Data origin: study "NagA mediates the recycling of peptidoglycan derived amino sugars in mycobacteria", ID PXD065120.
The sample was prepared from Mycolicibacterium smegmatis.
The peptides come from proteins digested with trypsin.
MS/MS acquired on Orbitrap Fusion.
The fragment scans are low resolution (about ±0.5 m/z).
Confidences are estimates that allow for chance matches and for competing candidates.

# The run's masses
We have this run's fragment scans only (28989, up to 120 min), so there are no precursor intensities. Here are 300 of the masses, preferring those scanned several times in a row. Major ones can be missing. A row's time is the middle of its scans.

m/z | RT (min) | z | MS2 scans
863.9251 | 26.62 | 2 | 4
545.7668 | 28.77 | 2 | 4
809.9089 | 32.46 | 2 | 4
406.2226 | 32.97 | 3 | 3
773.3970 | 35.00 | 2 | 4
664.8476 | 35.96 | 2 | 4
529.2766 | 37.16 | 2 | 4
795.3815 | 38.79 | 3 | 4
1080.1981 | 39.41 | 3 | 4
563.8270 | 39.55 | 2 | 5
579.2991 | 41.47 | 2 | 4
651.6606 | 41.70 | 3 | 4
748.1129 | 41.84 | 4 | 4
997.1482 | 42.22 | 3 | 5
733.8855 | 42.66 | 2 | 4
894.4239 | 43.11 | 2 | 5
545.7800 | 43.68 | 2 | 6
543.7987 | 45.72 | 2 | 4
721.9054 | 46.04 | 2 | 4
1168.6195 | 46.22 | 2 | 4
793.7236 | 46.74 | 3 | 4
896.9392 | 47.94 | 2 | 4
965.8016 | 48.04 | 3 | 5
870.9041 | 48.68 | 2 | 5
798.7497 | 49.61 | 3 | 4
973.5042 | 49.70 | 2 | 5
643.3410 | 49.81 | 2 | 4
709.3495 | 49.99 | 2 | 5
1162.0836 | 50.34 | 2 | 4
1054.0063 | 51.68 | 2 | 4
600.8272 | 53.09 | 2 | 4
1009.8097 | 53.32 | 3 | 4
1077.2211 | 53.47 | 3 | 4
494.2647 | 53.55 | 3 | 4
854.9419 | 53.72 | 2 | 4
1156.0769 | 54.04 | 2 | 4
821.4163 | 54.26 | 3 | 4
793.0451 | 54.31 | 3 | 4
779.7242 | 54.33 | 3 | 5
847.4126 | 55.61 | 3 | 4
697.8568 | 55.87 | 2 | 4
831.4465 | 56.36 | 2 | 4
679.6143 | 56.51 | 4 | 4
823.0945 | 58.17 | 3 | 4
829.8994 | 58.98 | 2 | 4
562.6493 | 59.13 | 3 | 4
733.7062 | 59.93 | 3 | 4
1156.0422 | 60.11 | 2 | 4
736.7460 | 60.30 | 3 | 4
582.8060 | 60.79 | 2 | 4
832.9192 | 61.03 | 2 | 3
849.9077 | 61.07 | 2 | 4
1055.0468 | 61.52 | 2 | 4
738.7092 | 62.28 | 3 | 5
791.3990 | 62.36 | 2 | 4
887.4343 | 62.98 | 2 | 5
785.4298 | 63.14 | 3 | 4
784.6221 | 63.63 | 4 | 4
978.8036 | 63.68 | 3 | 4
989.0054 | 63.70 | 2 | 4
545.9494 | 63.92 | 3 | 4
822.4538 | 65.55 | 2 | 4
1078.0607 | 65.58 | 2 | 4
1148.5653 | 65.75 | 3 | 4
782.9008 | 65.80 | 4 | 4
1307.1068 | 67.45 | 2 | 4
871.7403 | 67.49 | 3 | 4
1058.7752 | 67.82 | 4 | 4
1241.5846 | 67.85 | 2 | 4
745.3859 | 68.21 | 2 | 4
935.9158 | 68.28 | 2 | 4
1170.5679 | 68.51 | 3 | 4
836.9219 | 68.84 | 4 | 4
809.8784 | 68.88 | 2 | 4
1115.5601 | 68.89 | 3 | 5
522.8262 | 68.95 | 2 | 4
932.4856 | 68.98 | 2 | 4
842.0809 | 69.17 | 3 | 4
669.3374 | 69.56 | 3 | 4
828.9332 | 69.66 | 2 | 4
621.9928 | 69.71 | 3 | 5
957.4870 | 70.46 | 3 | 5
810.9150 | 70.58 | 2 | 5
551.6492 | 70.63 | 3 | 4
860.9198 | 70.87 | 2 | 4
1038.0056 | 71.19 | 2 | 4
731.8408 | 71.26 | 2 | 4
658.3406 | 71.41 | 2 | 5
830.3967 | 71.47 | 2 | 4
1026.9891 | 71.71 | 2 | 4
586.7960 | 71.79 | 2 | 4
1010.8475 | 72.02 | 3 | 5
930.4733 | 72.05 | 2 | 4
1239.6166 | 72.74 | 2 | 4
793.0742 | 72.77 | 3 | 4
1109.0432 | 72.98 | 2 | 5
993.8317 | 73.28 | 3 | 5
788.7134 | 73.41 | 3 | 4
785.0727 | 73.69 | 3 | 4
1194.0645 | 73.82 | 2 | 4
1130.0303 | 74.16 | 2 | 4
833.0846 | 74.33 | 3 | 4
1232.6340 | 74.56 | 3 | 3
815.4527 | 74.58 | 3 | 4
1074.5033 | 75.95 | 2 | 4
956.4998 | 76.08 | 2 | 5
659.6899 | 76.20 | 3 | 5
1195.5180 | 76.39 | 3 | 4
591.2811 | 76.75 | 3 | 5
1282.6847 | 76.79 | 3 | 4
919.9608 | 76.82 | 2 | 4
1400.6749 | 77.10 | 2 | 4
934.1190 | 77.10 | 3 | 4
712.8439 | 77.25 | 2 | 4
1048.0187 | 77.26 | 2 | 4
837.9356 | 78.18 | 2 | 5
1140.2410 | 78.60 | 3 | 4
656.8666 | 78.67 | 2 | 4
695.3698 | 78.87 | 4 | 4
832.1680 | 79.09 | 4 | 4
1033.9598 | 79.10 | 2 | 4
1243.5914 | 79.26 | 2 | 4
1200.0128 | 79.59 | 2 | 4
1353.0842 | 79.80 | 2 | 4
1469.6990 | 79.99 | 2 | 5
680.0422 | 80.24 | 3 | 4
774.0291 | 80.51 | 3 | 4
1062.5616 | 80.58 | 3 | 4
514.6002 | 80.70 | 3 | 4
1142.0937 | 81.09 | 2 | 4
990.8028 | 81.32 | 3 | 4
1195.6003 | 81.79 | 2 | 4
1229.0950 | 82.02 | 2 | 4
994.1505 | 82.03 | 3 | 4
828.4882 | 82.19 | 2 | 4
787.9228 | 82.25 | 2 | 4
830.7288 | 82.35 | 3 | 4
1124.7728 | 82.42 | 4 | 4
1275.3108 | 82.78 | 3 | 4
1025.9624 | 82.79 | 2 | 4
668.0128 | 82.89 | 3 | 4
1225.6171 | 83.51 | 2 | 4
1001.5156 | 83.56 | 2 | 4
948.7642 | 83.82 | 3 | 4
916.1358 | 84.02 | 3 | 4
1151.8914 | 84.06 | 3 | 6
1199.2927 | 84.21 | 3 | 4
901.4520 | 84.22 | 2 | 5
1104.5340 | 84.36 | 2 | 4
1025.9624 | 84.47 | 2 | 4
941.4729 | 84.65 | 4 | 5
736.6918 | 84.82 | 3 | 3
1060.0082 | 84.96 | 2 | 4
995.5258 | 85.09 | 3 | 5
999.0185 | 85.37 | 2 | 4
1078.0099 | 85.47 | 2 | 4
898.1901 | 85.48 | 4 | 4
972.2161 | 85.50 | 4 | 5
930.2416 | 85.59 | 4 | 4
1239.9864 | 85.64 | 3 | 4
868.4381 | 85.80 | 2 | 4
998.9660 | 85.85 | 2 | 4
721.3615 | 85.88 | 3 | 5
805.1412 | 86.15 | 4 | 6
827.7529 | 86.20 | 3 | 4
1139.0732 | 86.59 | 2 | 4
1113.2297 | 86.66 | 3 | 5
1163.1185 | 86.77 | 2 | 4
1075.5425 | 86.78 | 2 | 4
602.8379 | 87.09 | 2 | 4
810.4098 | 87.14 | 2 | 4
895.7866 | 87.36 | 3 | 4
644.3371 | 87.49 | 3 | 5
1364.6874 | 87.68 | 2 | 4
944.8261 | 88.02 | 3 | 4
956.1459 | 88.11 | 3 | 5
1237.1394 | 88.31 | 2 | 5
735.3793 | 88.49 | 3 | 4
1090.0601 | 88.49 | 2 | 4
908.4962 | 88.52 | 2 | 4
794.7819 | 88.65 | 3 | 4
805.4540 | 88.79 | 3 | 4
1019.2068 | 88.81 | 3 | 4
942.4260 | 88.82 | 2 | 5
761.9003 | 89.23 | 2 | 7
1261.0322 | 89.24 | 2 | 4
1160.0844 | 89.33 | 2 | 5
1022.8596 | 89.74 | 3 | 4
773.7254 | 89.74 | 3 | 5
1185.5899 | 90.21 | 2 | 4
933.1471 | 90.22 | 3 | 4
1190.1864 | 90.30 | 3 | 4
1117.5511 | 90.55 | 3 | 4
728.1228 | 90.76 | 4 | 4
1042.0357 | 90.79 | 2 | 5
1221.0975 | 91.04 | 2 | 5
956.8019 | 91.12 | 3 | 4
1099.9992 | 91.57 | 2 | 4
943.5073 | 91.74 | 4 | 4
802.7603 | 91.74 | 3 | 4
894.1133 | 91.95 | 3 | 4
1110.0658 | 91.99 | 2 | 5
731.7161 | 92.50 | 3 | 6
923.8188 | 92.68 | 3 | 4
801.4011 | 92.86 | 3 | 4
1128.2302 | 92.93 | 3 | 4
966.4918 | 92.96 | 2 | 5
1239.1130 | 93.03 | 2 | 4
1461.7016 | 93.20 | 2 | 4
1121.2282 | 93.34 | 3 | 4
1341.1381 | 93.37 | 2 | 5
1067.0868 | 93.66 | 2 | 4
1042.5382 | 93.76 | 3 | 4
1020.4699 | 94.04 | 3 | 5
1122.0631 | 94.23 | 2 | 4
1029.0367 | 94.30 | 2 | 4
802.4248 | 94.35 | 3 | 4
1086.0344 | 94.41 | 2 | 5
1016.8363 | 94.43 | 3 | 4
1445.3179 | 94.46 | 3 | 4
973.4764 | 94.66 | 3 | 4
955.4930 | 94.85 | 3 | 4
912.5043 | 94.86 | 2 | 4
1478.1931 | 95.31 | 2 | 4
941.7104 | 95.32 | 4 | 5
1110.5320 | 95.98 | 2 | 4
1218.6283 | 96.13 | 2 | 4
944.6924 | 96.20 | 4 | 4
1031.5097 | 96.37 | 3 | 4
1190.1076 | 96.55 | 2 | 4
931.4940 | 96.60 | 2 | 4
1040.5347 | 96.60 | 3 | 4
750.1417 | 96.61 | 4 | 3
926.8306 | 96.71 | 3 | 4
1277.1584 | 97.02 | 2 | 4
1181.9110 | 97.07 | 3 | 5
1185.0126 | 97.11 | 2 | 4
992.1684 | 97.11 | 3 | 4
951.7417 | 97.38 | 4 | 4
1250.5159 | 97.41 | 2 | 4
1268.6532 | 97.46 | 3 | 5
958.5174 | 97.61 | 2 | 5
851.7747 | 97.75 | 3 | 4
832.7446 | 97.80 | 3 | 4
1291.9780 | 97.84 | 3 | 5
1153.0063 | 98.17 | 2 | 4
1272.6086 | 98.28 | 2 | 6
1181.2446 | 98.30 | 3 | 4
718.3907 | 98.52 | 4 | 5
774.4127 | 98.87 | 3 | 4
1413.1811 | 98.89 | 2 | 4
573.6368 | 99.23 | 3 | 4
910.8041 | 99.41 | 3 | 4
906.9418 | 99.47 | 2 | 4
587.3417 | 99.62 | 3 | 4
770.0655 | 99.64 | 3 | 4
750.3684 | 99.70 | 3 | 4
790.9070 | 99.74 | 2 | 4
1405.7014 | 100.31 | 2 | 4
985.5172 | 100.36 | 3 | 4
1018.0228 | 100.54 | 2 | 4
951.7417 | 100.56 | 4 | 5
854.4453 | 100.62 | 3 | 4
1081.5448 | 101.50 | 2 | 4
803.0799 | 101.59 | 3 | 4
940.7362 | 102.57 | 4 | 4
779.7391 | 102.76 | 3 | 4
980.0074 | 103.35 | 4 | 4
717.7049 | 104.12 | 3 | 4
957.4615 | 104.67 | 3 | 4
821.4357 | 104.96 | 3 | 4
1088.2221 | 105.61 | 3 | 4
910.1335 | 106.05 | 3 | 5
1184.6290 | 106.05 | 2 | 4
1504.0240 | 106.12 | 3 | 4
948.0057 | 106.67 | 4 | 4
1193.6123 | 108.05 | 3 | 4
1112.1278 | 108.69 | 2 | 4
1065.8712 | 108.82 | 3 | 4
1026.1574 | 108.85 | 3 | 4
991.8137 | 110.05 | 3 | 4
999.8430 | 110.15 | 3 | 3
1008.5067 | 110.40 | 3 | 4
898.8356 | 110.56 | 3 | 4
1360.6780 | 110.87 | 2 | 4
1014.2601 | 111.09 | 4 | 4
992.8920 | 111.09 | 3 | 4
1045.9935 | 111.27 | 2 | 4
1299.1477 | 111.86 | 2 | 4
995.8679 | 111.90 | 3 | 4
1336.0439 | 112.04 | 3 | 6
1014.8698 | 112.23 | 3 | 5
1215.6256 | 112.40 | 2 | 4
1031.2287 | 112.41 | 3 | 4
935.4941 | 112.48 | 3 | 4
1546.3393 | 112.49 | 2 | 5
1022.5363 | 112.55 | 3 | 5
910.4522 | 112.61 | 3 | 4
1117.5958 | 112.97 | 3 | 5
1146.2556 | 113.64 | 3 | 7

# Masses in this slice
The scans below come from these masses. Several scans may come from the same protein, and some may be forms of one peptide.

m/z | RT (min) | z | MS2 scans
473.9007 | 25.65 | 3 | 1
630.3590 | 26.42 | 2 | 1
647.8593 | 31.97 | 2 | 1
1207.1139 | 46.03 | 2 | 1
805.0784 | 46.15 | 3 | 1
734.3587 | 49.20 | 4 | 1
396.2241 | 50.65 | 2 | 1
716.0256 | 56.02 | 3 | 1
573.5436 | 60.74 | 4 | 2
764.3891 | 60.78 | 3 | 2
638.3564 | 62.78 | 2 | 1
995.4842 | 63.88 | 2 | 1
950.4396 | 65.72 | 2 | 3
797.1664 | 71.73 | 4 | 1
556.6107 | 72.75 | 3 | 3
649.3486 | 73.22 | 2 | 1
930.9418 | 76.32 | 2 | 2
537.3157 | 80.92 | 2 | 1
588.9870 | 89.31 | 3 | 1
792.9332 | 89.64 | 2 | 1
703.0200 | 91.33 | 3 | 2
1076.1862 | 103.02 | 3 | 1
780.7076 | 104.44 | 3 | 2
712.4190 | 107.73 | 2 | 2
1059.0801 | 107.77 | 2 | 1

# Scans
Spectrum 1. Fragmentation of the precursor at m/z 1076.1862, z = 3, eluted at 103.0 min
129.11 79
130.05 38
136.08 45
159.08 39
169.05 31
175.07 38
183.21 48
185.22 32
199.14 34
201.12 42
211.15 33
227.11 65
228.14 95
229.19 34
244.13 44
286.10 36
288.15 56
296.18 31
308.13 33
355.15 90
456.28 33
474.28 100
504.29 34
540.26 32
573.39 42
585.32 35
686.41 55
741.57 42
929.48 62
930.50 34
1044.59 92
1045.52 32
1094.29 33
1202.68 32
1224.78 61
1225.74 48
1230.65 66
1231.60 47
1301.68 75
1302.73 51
Annotation:
| m/z | ion |
|---|---|
| 175.07 | y1 |
| 288.15 | y2 |
| 474.28 | y4 |
| 573.39 | y5 |
| 686.41 | y6 |
| 929.48 | y8 |
| 1044.59 | y9 |
| 1230.65 | y10 |
| 1301.68 | y11 |
| 228.14 | b2 |
| 211.15 | b2-17 |
| 136.08 | immonium Y |
| 159.08 | immonium W |
| 930.50 | y8 isotope |
| 1045.52 | y9 isotope |
| 1231.60 | y10 isotope |
| 1302.73 | y11 isotope |
Call: VQYDAWTGHIDATPEQIAWDNELVGELR
Assignment confidence: highly likely

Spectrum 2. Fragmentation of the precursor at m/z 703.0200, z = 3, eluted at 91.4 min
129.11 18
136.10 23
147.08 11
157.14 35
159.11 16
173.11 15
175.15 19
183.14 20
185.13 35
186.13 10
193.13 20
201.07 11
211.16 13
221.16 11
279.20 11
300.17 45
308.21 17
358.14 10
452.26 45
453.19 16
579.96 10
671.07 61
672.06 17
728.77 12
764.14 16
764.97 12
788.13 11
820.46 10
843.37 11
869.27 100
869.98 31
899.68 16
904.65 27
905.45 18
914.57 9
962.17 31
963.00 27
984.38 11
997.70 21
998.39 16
Annotation:
| m/z | ion |
|---|---|
| 175.15 | y1 |
| 452.26 | y4 |
| 843.37 | y7 |
| 671.07 | y11(2+) |
| 728.77 | y12(2+) |
| 764.14 | y13(2+) |
| 820.46 | y14(2+) |
| 869.27 | y15(2+) |
| 579.96 | y15(3+) |
| 904.65 | y16(2+) |
| 962.17 | y17(2+) |
| 997.70 | y18(2+) |
| 185.13 | b2 |
| 300.17 | b3 |
| 157.14 | a2 or y1-18 |
| 136.10 | immonium Y |
| 453.19 | y4 isotope |
Call: LADAPIADLRLDFEDGYGR
Assignment confidence: almost certain

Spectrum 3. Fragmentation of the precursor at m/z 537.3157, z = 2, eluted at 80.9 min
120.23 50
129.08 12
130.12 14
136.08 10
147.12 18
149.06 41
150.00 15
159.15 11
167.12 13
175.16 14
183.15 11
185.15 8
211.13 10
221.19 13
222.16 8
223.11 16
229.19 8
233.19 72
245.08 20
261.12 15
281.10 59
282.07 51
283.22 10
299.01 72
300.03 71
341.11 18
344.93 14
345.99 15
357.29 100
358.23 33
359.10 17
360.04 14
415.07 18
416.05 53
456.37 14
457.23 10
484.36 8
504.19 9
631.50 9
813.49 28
Annotation:
| m/z | ion |
|---|---|
| 147.12 | y1 |
| 357.29 | y3 |
| 456.37 | y4 |
| 813.49 | y7 |
| 261.12 | b2 |
| 129.08 | y1-18 |
| 130.12 | y1-17 |
| 233.19 | a2 |
| 358.23 | y3 isotope |
Call: FLDEIVPLK
Assignment confidence: almost certain

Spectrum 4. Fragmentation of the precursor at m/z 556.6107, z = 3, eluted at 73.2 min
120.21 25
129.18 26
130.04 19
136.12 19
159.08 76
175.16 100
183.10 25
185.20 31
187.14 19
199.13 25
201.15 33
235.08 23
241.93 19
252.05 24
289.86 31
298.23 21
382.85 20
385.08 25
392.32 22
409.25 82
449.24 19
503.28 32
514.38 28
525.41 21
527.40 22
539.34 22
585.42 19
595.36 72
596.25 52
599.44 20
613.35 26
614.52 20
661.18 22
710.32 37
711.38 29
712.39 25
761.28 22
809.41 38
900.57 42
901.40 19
Annotation:
| m/z | ion |
|---|---|
| 175.16 | y1 |
| 409.25 | y3 |
| 595.36 | y4 |
| 710.32 | y5 |
| 809.41 | y6 |
| 761.28 | y13(2+) |
| 392.32 | y3-17 |
| 159.08 | immonium W |
Call: FPTADEVVVDWPHR
Assignment confidence: almost certain

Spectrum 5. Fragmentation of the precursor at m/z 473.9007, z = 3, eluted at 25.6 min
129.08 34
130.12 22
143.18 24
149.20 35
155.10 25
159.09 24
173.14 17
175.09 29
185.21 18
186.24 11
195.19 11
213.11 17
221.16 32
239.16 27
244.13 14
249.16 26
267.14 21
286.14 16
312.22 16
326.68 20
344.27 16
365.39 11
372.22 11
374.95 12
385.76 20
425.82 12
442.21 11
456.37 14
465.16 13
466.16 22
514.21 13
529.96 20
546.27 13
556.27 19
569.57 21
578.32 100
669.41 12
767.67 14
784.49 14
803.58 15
Annotation:
| m/z | ion |
|---|---|
| 175.09 | y1 |
| 312.22 | y2 |
| 669.41 | y5 |
| 784.49 | y6 |
| 442.21 | y7(2+) |
| 239.16 | b2 |
| 466.16 | b4 |
| 221.16 | b2-18 |
| 159.09 | immonium W |
Call: THNIAVDNGWHR
Assignment confidence: almost certain

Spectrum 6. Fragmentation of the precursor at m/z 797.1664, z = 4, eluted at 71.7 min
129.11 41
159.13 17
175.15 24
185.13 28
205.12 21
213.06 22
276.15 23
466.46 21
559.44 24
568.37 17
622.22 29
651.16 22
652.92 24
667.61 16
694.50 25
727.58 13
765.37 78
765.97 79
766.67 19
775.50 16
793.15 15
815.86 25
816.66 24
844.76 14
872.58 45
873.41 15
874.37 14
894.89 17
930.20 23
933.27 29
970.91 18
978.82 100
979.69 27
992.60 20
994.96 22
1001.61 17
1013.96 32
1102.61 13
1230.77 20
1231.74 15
Annotation:
| m/z | ion |
|---|---|
| 175.15 | y1 |
| 775.50 | y7 |
| 466.46 | y8(2+) |
| 559.44 | y10(2+) |
| 667.61 | y12(2+) |
| 765.37 | y14(2+) |
| 815.86 | y15(2+) |
| 930.20 | y17(2+) |
| 978.82 | y18(2+) |
| 652.92 | y18(3+) |
| 894.89 | y24(3+) |
| 970.91 | y26(3+) |
| 1013.96 | y28(3+) |
| 205.12 | b2 |
| 276.15 | b3 |
| 1001.61 | b9 |
| 1102.61 | b10 |
| 1230.77 | b11 |
| 872.58 | y16(2+) or b8 |
| 933.27 | y25(3+) or b26(3+) |
| 1231.74 | b11 isotope |
Call: FGALDLRVETKPDLTPVTDADRGAEETLR
Assignment confidence: almost certain

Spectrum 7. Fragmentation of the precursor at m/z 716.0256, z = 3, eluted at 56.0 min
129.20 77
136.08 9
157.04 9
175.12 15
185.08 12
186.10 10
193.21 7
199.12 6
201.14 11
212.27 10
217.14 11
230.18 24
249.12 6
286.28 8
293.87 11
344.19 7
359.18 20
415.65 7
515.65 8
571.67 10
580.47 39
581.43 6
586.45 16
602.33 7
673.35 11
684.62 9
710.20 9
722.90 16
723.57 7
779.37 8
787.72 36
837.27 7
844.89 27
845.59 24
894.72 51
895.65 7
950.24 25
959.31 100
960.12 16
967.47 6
Annotation:
| m/z | ion |
|---|---|
| 175.12 | y1 |
| 586.45 | y5 |
| 293.87 | y5(2+) |
| 415.65 | y7(2+) |
| 515.65 | y9(2+) |
| 580.47 | y10(2+) |
| 673.35 | y12(2+) |
| 722.90 | y13(2+) |
| 787.72 | y14(2+) |
| 844.89 | y15(2+) |
| 894.72 | y16(2+) |
| 959.31 | y17(2+) |
| 230.18 | b2 |
| 359.18 | b3 |
| 602.33 | b11(2+) |
| 837.27 | b15(2+) |
| 157.04 | y1-18 |
| 212.27 | b2-18 |
| 710.20 | p-18(3+) |
Call: TKEVDEVADESLEDLAARR
Assignment confidence: almost certain

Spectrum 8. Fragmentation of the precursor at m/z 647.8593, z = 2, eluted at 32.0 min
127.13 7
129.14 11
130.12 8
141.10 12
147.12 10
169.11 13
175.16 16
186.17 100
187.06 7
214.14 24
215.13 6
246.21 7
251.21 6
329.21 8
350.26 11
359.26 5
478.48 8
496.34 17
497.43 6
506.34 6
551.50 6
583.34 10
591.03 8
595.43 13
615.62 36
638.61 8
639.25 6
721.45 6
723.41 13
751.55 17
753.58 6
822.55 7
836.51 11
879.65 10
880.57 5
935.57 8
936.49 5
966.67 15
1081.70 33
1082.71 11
Annotation:
| m/z | ion |
|---|---|
| 147.12 | y1 |
| 246.21 | y2 |
| 359.26 | y3 |
| 496.34 | y4 |
| 595.43 | y5 |
| 751.55 | y7 |
| 822.55 | y8 |
| 879.65 | y9 |
| 966.67 | y10 |
| 1081.70 | y11 |
| 591.03 | y12(2+) |
| 214.14 | b2 |
| 329.21 | b3 |
| 936.49 | b10 |
| 129.14 | y1-18 |
| 478.48 | y4-18 |
| 583.34 | b7-18 |
| 186.17 | a2 |
| 497.43 | y4 isotope |
| 880.57 | y9 isotope |
| 1082.71 | y11 isotope |
Call: NVDSGAGVVHIVK
Assignment confidence: almost certain

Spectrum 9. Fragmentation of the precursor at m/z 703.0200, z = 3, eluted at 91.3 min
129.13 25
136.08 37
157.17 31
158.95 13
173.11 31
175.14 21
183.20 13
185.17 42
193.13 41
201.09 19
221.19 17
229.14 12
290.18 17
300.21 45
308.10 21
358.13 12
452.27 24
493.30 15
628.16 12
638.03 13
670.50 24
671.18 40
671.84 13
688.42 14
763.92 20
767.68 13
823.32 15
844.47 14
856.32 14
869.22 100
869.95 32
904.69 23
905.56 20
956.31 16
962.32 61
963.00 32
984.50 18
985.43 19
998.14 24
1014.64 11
Same precursor as scan 2 and at about the same time. The peaks in common include scan 2's b3, y1, y4, y11(2+), y13(2+), y15(2+), y16(2+) and y17(2+).
Annotation:
| m/z | ion |
|---|---|
| 175.14 | y1 |
| 452.27 | y4 |
| 671.18 | y11(2+) |
| 763.92 | y13(2+) |
| 869.22 | y15(2+) |
| 904.69 | y16(2+) |
| 962.32 | y17(2+) |
| 185.17 | b2 |
| 300.21 | b3 |
| 157.17 | a2 or y1-18 |
| 136.08 | immonium Y |
Call: LADAPIADLRLDFEDGYGR
Assignment confidence: highly likely

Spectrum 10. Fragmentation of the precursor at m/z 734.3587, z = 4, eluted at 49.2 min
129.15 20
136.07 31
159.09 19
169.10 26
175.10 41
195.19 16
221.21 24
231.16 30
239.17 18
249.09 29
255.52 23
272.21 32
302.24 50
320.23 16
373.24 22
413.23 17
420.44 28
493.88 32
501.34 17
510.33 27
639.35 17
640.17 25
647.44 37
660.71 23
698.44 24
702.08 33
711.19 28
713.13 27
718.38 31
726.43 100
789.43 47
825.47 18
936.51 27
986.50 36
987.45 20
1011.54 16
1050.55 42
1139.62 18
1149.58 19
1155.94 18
Annotation:
| m/z | ion |
|---|---|
| 175.10 | y1 |
| 272.21 | y2 |
| 373.24 | y3 |
| 510.33 | y4 |
| 639.35 | y5 |
| 320.23 | y5(2+) |
| 825.47 | y7 |
| 413.23 | y7(2+) |
| 1011.54 | y9 |
| 1139.62 | y11 |
| 726.43 | y20(3+) |
| 302.24 | b3 |
| 986.50 | b9 |
| 493.88 | b9(2+) |
| 711.19 | b13(2+) |
| 702.08 | b13-18(2+) |
| 136.07 | immonium Y |
| 987.45 | b9 isotope |
Call: FPGDRDAVQPVHTVYIGAADADEHTPR
Assignment confidence: almost certain

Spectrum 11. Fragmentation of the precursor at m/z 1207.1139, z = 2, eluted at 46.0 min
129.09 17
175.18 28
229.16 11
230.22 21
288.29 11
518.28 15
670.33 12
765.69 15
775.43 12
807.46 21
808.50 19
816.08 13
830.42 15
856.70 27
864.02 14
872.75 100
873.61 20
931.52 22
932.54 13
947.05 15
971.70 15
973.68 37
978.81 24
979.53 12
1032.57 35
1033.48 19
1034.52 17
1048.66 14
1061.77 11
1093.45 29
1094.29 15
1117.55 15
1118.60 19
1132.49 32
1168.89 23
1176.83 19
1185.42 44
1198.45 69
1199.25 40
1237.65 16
Compared with scan 6, this peptide measures about 772.42 Da lighter. Shared peaks include that scan's y1, y7, y15(2+) and y18(2+). Shifted by that mass: that scan's b9 to 229.16 (b2 here).
Annotation:
| m/z | ion |
|---|---|
| 175.18 | y1 |
| 288.29 | y2 |
| 518.28 | y4 |
| 775.43 | y7 |
| 931.52 | y8 |
| 1117.55 | y10 |
| 816.08 | y15(2+) |
| 872.75 | y16(2+) |
| 978.81 | y18(2+) |
| 1093.45 | y20(2+) |
| 229.16 | b2 |
| 670.33 | b6 |
| 1198.45 | p-18(2+) |
| 932.54 | y8 isotope |
Call: VETKPDLTPVTDADRGAEETLR
Assignment confidence: almost certain

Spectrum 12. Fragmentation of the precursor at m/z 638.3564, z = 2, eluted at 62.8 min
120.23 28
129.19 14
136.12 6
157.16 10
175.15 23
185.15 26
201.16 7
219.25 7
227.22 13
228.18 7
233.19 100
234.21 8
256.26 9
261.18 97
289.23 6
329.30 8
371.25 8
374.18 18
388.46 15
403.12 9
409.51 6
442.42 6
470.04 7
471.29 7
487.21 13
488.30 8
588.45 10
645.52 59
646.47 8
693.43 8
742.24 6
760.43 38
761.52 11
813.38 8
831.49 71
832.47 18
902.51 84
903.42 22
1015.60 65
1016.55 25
Annotation:
| m/z | ion |
|---|---|
| 175.15 | y1 |
| 289.23 | y2 |
| 388.46 | y3 |
| 487.21 | y4 |
| 588.45 | y5 |
| 645.52 | y6 |
| 760.43 | y7 |
| 831.49 | y8 |
| 902.51 | y9 |
| 1015.60 | y10 |
| 261.18 | b2 |
| 374.18 | b3 |
| 157.16 | y1-18 |
| 371.25 | y3-17 |
| 813.38 | y8-18 |
| 233.19 | a2 |
| 646.47 | y6 isotope |
| 761.52 | y7 isotope |
| 832.47 | y8 isotope |
| 903.42 | y9 isotope |
| 1016.55 | y10 isotope |
Call: FLLAADGTVVNR
Assignment confidence: almost certain

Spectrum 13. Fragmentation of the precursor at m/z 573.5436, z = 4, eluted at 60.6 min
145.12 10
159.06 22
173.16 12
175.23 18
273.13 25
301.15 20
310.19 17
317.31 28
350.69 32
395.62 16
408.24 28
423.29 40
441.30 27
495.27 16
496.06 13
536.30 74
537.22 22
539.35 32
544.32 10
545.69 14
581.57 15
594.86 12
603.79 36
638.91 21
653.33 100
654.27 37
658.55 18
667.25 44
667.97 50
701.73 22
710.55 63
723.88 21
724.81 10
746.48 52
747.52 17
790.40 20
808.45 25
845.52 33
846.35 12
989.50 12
Annotation:
| m/z | ion |
|---|---|
| 175.23 | y1 |
| 441.30 | y3 |
| 653.33 | y5 |
| 790.40 | y6 |
| 989.50 | y9 |
| 495.27 | y9(2+) |
| 581.57 | y11(2+) |
| 638.91 | y12(2+) |
| 667.25 | y13(2+) |
| 723.88 | y14(2+) |
| 310.19 | b3 |
| 423.29 | b4 |
| 536.30 | b5 |
| 317.31 | b6(2+) |
| 746.48 | b7 |
| 845.52 | b8 |
| 658.55 | y13-18(2+) |
| 537.22 | b5 isotope |
| 654.27 | y5 isotope |
| 747.52 | b7 isotope |
| 846.35 | b8 isotope |
Call: DHGLLPIVIGDATGAAHPDHER
Assignment confidence: almost certain

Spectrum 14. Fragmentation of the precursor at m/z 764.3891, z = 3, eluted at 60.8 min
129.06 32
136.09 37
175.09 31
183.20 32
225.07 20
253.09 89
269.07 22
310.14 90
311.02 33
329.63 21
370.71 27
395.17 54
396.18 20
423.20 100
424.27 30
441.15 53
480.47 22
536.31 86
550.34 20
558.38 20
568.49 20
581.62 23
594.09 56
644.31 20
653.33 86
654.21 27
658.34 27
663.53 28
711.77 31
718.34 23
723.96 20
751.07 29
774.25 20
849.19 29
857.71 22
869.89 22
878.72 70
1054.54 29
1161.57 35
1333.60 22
Same neutral mass as scan 13, at another charge and at about the same time. The peaks in common include scan 13's b3, b4, b5, y1, y3, y5, y11(2+) and y14(2+).
Annotation:
| m/z | ion |
|---|---|
| 175.09 | y1 |
| 441.15 | y3 |
| 653.33 | y5 |
| 1161.57 | y11 |
| 581.62 | y11(2+) |
| 1333.60 | y13 |
| 723.96 | y14(2+) |
| 878.72 | y17(2+) |
| 253.09 | b2 |
| 310.14 | b3 |
| 423.20 | b4 |
| 536.31 | b5 |
| 269.07 | b5(2+) |
| 663.53 | b20(3+) |
| 658.34 | y13-18(2+) |
| 225.07 | a2 |
| 718.34 | a7 |
| 424.27 | b4 isotope |
| 654.21 | y5 isotope |
Call: DHGLLPIVIGDATGAAHPDHER
Assignment confidence: almost certain

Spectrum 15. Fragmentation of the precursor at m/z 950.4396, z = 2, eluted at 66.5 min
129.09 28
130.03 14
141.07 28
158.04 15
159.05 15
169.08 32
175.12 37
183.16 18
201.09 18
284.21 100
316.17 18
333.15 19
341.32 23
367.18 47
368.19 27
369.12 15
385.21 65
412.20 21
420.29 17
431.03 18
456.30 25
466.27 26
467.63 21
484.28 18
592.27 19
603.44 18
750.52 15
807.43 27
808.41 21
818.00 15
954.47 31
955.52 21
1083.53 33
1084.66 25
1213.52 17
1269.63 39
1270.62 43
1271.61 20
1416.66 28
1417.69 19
Annotation:
| m/z | ion |
|---|---|
| 175.12 | y1 |
| 333.15 | y3 |
| 420.29 | y4 |
| 592.27 | y6 |
| 750.52 | y8 |
| 807.43 | y9 |
| 954.47 | y10 |
| 1083.53 | y11 |
| 1269.63 | y13 |
| 1416.66 | y14 |
| 169.08 | b2 |
| 284.21 | b3 |
| 385.21 | b4 |
| 484.28 | b5 |
| 158.04 | y1-17 |
| 316.17 | y3-17 |
| 367.18 | b4-18 |
| 466.27 | b5-18 |
| 141.07 | a2 |
| 456.30 | a5 |
| 955.52 | y10 isotope |
| 1084.66 | y11 isotope |
| 1417.69 | y14 isotope |
Call: PADTVFGEEFGGTTASTGR
Assignment confidence: almost certain

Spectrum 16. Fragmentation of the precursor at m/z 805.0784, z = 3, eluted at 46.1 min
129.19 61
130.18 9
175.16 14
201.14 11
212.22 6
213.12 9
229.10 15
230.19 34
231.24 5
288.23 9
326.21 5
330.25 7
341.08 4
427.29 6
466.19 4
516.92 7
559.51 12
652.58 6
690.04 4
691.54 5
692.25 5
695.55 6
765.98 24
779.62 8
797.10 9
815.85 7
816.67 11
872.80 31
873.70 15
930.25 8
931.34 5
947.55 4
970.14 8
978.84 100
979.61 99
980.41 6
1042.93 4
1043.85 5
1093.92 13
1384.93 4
The same neutral mass as scan 11, at another charge and at about the same time. The peaks in common include that scan's b2, y1, y2, y15(2+), y16(2+) and y18(2+).
Annotation:
| m/z | ion |
|---|---|
| 175.16 | y1 |
| 288.23 | y2 |
| 466.19 | y8(2+) |
| 559.51 | y10(2+) |
| 815.85 | y15(2+) |
| 872.80 | y16(2+) |
| 930.25 | y17(2+) |
| 978.84 | y18(2+) |
| 1042.93 | y19(2+) |
| 695.55 | y19(3+) |
| 229.10 | b2 |
| 330.25 | b3 |
| 201.14 | a2 |
Call: VETKPDLTPVTDADRGAEETLR
Assignment confidence: highly likely

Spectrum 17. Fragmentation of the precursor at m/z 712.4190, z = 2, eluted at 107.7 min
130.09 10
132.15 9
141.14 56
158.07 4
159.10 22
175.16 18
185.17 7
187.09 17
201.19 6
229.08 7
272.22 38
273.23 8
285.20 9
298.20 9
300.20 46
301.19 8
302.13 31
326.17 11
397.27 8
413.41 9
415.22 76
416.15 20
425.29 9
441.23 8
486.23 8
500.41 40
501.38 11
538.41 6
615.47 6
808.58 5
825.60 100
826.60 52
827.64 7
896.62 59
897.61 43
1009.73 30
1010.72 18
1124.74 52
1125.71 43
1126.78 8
Annotation:
| m/z | ion |
|---|---|
| 175.16 | y1 |
| 500.41 | y4 |
| 615.47 | y5 |
| 825.60 | y7 |
| 413.41 | y7(2+) |
| 896.62 | y8 |
| 1009.73 | y9 |
| 1124.74 | y10 |
| 300.20 | b2 |
| 415.22 | b3 |
| 158.07 | y1-17 |
| 808.58 | y7-17 |
| 397.27 | b3-18 |
| 272.22 | a2 |
| 159.10 | immonium W |
| 416.15 | b3 isotope |
| 501.38 | y4 isotope |
| 826.60 | y7 isotope |
| 897.61 | y8 isotope |
| 1010.72 | y9 isotope |
| 1125.71 | y10 isotope |
Call: LWDIAPLDVLIR
Assignment confidence: almost certain

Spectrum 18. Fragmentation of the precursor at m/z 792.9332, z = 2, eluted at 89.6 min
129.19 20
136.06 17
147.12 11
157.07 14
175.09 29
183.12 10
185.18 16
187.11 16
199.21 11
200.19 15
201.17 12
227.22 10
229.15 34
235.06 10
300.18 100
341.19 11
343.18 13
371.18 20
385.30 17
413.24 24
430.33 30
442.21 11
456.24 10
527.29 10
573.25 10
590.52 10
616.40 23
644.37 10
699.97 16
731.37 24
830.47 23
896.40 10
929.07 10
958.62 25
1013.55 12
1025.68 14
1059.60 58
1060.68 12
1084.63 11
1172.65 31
Annotation:
| m/z | ion |
|---|---|
| 175.09 | y1 |
| 430.33 | y4 |
| 616.40 | y6 |
| 731.37 | y7 |
| 830.47 | y8 |
| 958.62 | y9 |
| 1059.60 | y10 |
| 1172.65 | y11 |
| 229.15 | b2 |
| 300.18 | b3 |
| 413.24 | b4 |
| 157.07 | y1-18 |
| 527.29 | y5-18 |
| 385.30 | a4 |
| 1060.68 | y10 isotope |
Call: IDALLTQVDADLAAR
Assignment confidence: almost certain

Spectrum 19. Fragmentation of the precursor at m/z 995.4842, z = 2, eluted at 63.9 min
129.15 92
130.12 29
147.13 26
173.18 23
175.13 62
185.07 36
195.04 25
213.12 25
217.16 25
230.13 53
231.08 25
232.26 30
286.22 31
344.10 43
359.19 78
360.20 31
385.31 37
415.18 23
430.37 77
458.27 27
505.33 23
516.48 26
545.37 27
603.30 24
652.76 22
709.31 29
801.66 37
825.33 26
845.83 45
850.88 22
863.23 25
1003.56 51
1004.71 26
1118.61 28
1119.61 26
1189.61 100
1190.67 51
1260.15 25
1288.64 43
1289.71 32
Against scan 7, the neutral mass is about 156.10 Da lighter. Shared peaks include scan 7's b2, b3 and y1. Shifted by that mass, divided by the ion's charge: scan 7's y5 to 430.37 (y4 here), y14(2+) to 709.31 (y13(2+) here).
Annotation:
| m/z | ion |
|---|---|
| 175.13 | y1 |
| 430.37 | y4 |
| 545.37 | y5 |
| 1003.56 | y9 |
| 1118.61 | y10 |
| 1189.61 | y11 |
| 1288.64 | y12 |
| 709.31 | y13(2+) |
| 230.13 | b2 |
| 359.19 | b3 |
| 458.27 | b4 |
| 213.12 | b2-17 |
| 1004.71 | y9 isotope |
| 1190.67 | y11 isotope |
| 1289.71 | y12 isotope |
Call: TKEVDEVADESLEDLAAR
Assignment confidence: almost certain

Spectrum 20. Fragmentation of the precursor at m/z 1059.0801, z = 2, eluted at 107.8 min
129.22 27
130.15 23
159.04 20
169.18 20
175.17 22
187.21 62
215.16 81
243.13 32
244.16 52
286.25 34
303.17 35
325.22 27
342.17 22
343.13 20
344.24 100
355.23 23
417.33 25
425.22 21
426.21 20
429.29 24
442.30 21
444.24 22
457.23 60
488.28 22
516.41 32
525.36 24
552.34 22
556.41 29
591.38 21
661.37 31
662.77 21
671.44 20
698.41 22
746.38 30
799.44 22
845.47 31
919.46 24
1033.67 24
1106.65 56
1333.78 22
Annotation:
| m/z | ion |
|---|---|
| 244.16 | y2 |
| 444.24 | y4 |
| 591.38 | y5 |
| 1106.65 | y10 |
| 1333.78 | y13 |
| 215.16 | b2 |
| 344.24 | b3 |
| 457.23 | b4 |
| 556.41 | b5 |
| 129.22 | y1-18 |
| 325.22 | y3-18 |
| 187.21 | a2 |
| 429.29 | a4 |
Call: TLELVLDGGIPDGFVFTVPK
Assignment confidence: almost certain

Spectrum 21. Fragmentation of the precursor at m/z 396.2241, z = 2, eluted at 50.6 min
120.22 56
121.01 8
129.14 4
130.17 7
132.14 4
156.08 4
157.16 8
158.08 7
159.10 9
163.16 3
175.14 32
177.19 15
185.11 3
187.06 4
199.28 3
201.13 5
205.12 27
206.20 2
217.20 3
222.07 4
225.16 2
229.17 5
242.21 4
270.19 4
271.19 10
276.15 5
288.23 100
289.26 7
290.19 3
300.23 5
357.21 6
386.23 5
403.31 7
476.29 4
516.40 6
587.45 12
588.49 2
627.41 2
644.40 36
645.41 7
Relative to scan 6, this peptide measures about 2394.20 Da lighter. The peaks in common include scan 6's b2, b3 and y1.
Annotation:
| m/z | ion |
|---|---|
| 175.14 | y1 |
| 288.23 | y2 |
| 403.31 | y3 |
| 516.40 | y4 |
| 587.45 | y5 |
| 644.40 | y6 |
| 205.12 | b2 |
| 276.15 | b3 |
| 157.16 | y1-18 |
| 270.19 | y2-18 |
| 271.19 | y2-17 |
| 386.23 | y3-17 |
| 627.41 | y6-17 |
| 187.06 | b2-18 |
| 177.19 | a2 |
| 476.29 | a5 |
| 588.49 | y5 isotope |
| 645.41 | y6 isotope |
Call: FGALDLR
Assignment confidence: almost certain

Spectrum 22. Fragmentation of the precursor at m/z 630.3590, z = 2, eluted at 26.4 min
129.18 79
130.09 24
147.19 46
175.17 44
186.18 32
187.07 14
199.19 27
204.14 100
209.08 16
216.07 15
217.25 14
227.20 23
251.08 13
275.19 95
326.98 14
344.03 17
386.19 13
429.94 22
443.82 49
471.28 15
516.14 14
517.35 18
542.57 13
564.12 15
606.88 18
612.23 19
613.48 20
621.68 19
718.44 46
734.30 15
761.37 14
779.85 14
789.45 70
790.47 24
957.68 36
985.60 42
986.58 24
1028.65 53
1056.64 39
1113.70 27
Annotation:
| m/z | ion |
|---|---|
| 147.19 | y1 |
| 204.14 | y2 |
| 275.19 | y3 |
| 471.28 | y5 |
| 542.57 | y6 |
| 517.35 | y10(2+) |
| 227.20 | b2 |
| 718.44 | b6 |
| 789.45 | b7 |
| 443.82 | b8(2+) |
| 985.60 | b9 |
| 1056.64 | b10 |
| 1113.70 | b11 |
| 129.18 | y1-18 |
| 186.18 | y2-18 |
| 209.08 | b2-18 |
| 199.19 | a2 |
| 621.68 | p-18(2+) |
| 790.47 | b7 isotope |
| 986.58 | b9 isotope |
Call: IIYRGDAPVAGK
Assignment confidence: almost certain

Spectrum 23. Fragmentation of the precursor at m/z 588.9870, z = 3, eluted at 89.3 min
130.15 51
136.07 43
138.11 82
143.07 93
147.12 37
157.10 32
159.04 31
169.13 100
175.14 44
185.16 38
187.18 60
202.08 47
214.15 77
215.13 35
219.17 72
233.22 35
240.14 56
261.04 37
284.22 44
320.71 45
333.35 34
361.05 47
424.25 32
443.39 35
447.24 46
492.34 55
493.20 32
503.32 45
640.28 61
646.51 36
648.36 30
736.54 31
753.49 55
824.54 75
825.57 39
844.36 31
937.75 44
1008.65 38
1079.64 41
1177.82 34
Annotation:
| m/z | ion |
|---|---|
| 147.12 | y1 |
| 333.35 | y2 |
| 503.32 | y4 |
| 640.28 | y5 |
| 320.71 | y5(2+) |
| 753.49 | y6 |
| 824.54 | y7 |
| 1008.65 | y9 |
| 1079.64 | y10 |
| 646.51 | y12(2+) |
| 143.07 | b2 |
| 214.15 | b3 |
| 159.04 | immonium W |
| 825.57 | y7 isotope |
Call: AAAM[Oxidation]LDPAAIALHGLWK
Assignment confidence: almost certain

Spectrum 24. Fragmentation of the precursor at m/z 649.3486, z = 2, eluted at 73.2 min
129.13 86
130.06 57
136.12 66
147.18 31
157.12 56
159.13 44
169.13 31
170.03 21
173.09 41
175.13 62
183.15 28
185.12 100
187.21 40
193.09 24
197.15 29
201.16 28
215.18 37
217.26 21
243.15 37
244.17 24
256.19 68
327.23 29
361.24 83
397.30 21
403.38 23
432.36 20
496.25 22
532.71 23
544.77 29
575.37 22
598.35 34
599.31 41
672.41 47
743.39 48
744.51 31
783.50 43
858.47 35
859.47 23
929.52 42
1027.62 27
Annotation:
| m/z | ion |
|---|---|
| 175.13 | y1 |
| 361.24 | y2 |
| 575.37 | y4 |
| 672.41 | y5 |
| 743.39 | y6 |
| 858.47 | y7 |
| 929.52 | y8 |
| 185.12 | b2 |
| 256.19 | b3 |
| 157.12 | a2 |
| 159.13 | immonium W |
| 859.47 | y7 isotope |
Call: LAALADAPVDWR
Assignment confidence: almost certain

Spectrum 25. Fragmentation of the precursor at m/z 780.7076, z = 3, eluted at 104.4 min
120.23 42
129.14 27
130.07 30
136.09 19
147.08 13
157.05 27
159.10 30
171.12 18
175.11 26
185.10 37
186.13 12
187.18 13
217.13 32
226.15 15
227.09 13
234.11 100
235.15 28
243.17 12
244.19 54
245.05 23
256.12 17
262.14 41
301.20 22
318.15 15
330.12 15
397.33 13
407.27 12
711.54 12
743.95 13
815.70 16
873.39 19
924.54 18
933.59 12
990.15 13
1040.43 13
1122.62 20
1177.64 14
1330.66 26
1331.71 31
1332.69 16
Annotation:
| m/z | ion |
|---|---|
| 147.08 | y1 |
| 244.19 | y2 |
| 407.27 | y3 |
| 397.33 | y6(2+) |
| 1330.66 | y11 |
| 815.70 | y13(2+) |
| 262.14 | b2 |
| 711.54 | b6 |
| 129.14 | y1-18 |
| 130.07 | y1-17 |
| 226.15 | y2-18 |
| 234.11 | a2 |
| 120.23 | immonium F |
| 136.09 | immonium Y |
| 159.10 | immonium W |
Call: NFTSFNWIGFSVFRDDYPK
Assignment confidence: highly likely

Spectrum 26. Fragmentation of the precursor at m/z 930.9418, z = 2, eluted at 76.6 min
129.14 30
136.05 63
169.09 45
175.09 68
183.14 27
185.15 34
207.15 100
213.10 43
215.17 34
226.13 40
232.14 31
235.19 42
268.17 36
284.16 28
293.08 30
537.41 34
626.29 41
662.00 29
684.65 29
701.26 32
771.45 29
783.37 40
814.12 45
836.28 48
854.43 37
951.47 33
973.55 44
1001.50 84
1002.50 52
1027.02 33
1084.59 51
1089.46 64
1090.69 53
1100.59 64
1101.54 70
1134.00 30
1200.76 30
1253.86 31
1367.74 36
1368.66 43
Annotation:
| m/z | ion |
|---|---|
| 175.09 | y1 |
| 537.41 | y5 |
| 771.45 | y7 |
| 1001.50 | y9 |
| 1100.59 | y10 |
| 1367.74 | y13 |
| 684.65 | y13(2+) |
| 814.12 | y16(2+) |
| 235.19 | b2 |
| 207.15 | a2 |
| 136.05 | immonium Y |
| 1002.50 | y9 isotope |
Call: SFGSDPAVVTEYAGAYAR
Assignment confidence: almost certain

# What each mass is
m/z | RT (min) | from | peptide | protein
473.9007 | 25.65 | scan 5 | THNIAVDNGWHR | Beta-1,3-glucanase (I7FS33)
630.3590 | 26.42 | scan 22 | IIYRGDAPVAGK | phosphoenolpyruvate--glycerone phosphotransferase (I7G5S2)
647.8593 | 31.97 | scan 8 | NVDSGAGVVHIVK | phosphoenolpyruvate--glycerone phosphotransferase (I7G5S2)
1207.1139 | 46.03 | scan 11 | VETKPDLTPVTDADRGAEETLR | Histidinol-phosphatase (A0QU56)
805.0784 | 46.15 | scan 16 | VETKPDLTPVTDADRGAEETLR | Histidinol-phosphatase (A0QU56)
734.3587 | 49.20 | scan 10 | FPGDRDAVQPVHTVYIGAADADEHTPR | Uncharacterized protein (I7GFN8)
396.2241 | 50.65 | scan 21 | FGALDLR | Histidinol-phosphatase (A0QU56)
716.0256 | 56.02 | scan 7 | TKEVDEVADESLEDLAARR | dUTPase (I7G7C4)
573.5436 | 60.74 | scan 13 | DHGLLPIVIGDATGAAHPDHER | Isochorismatase hydrolase (I7FPW5)
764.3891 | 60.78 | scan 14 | DHGLLPIVIGDATGAAHPDHER | Isochorismatase hydrolase (I7FPW5)
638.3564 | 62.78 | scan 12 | FLLAADGTVVNR | Glutathione peroxidase (I7GFS6)
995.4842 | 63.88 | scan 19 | TKEVDEVADESLEDLAAR | dUTPase (I7G7C4)
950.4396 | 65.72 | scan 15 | PADTVFGEEFGGTTASTGR | Histidinol-phosphatase (A0QU56)
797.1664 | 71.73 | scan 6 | FGALDLRVETKPDLTPVTDADRGAEETLR | Histidinol-phosphatase (A0QU56)
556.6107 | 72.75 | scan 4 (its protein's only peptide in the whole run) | FPTADEVVVDWPHR | Xanthine dehydrogenase (A0QQG1) (rests on one peptide)
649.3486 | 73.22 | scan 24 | LAALADAPVDWR | D-amino acid deaminase (I7GG35)
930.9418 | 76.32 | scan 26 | SFGSDPAVVTEYAGAYAR | beta-N-acetylhexosaminidase (A0QPD6)
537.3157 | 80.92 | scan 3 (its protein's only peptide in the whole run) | FLDEIVPLK | acetyl-CoA C-acyltransferase (A0QUI8) (rests on one peptide)
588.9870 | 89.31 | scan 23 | AAAM[Oxidation]LDPAAIALHGLWK | Oxidoreductase, zinc-binding dehydrogenase family protein (A0QWX1)
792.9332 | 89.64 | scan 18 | IDALLTQVDADLAAR | Uncharacterized protein (I7GFN8)
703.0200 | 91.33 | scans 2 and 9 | LADAPIADLRLDFEDGYGR | Uncharacterized protein (I7GFN8)
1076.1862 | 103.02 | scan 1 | VQYDAWTGHIDATPEQIAWDNELVGELR | Isochorismatase hydrolase (I7FPW5)
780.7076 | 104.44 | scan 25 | NFTSFNWIGFSVFRDDYPK | Isochorismatase hydrolase (I7FPW5)
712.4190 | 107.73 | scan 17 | LWDIAPLDVLIR | Histidinol-phosphatase (A0QU56)
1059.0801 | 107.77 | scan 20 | TLELVLDGGIPDGFVFTVPK | Uncharacterized protein (I7GFN8)

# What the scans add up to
- Scans 1, 13, 14 and 25: 3 peptides of Isochorismatase hydrolase (MSMEI_4292, I7FPW5). These scans cover residues 98-116, 122-149 and 205-226 of its 251 residues.
- Scans 2, 9, 10, 18 and 20: 4 peptides of Uncharacterized protein (MSMEI_5574, I7GFN8). These scans cover residues 23-64, 100-118 and 161-180 of its 412 residues.
- Scans 6, 11, 15, 16, 17 and 21: 5 peptides of Histidinol-phosphatase (MSMEG_2083, A0QU56). These scans cover residues 26-54, 62-80 and 211-222 of its 260 residues.
- Scans 7 and 19: 2 peptides of dUTPase (MSMEI_5183, I7G7C4). These scans cover residues 12-30 of its 99 residues.
- Scans 8 and 22: 2 peptides of phosphoenolpyruvate--glycerone phosphotransferase (MSMEI_2075, I7G5S2). These scans cover residues 34-45 and 92-104 of its 332 residues.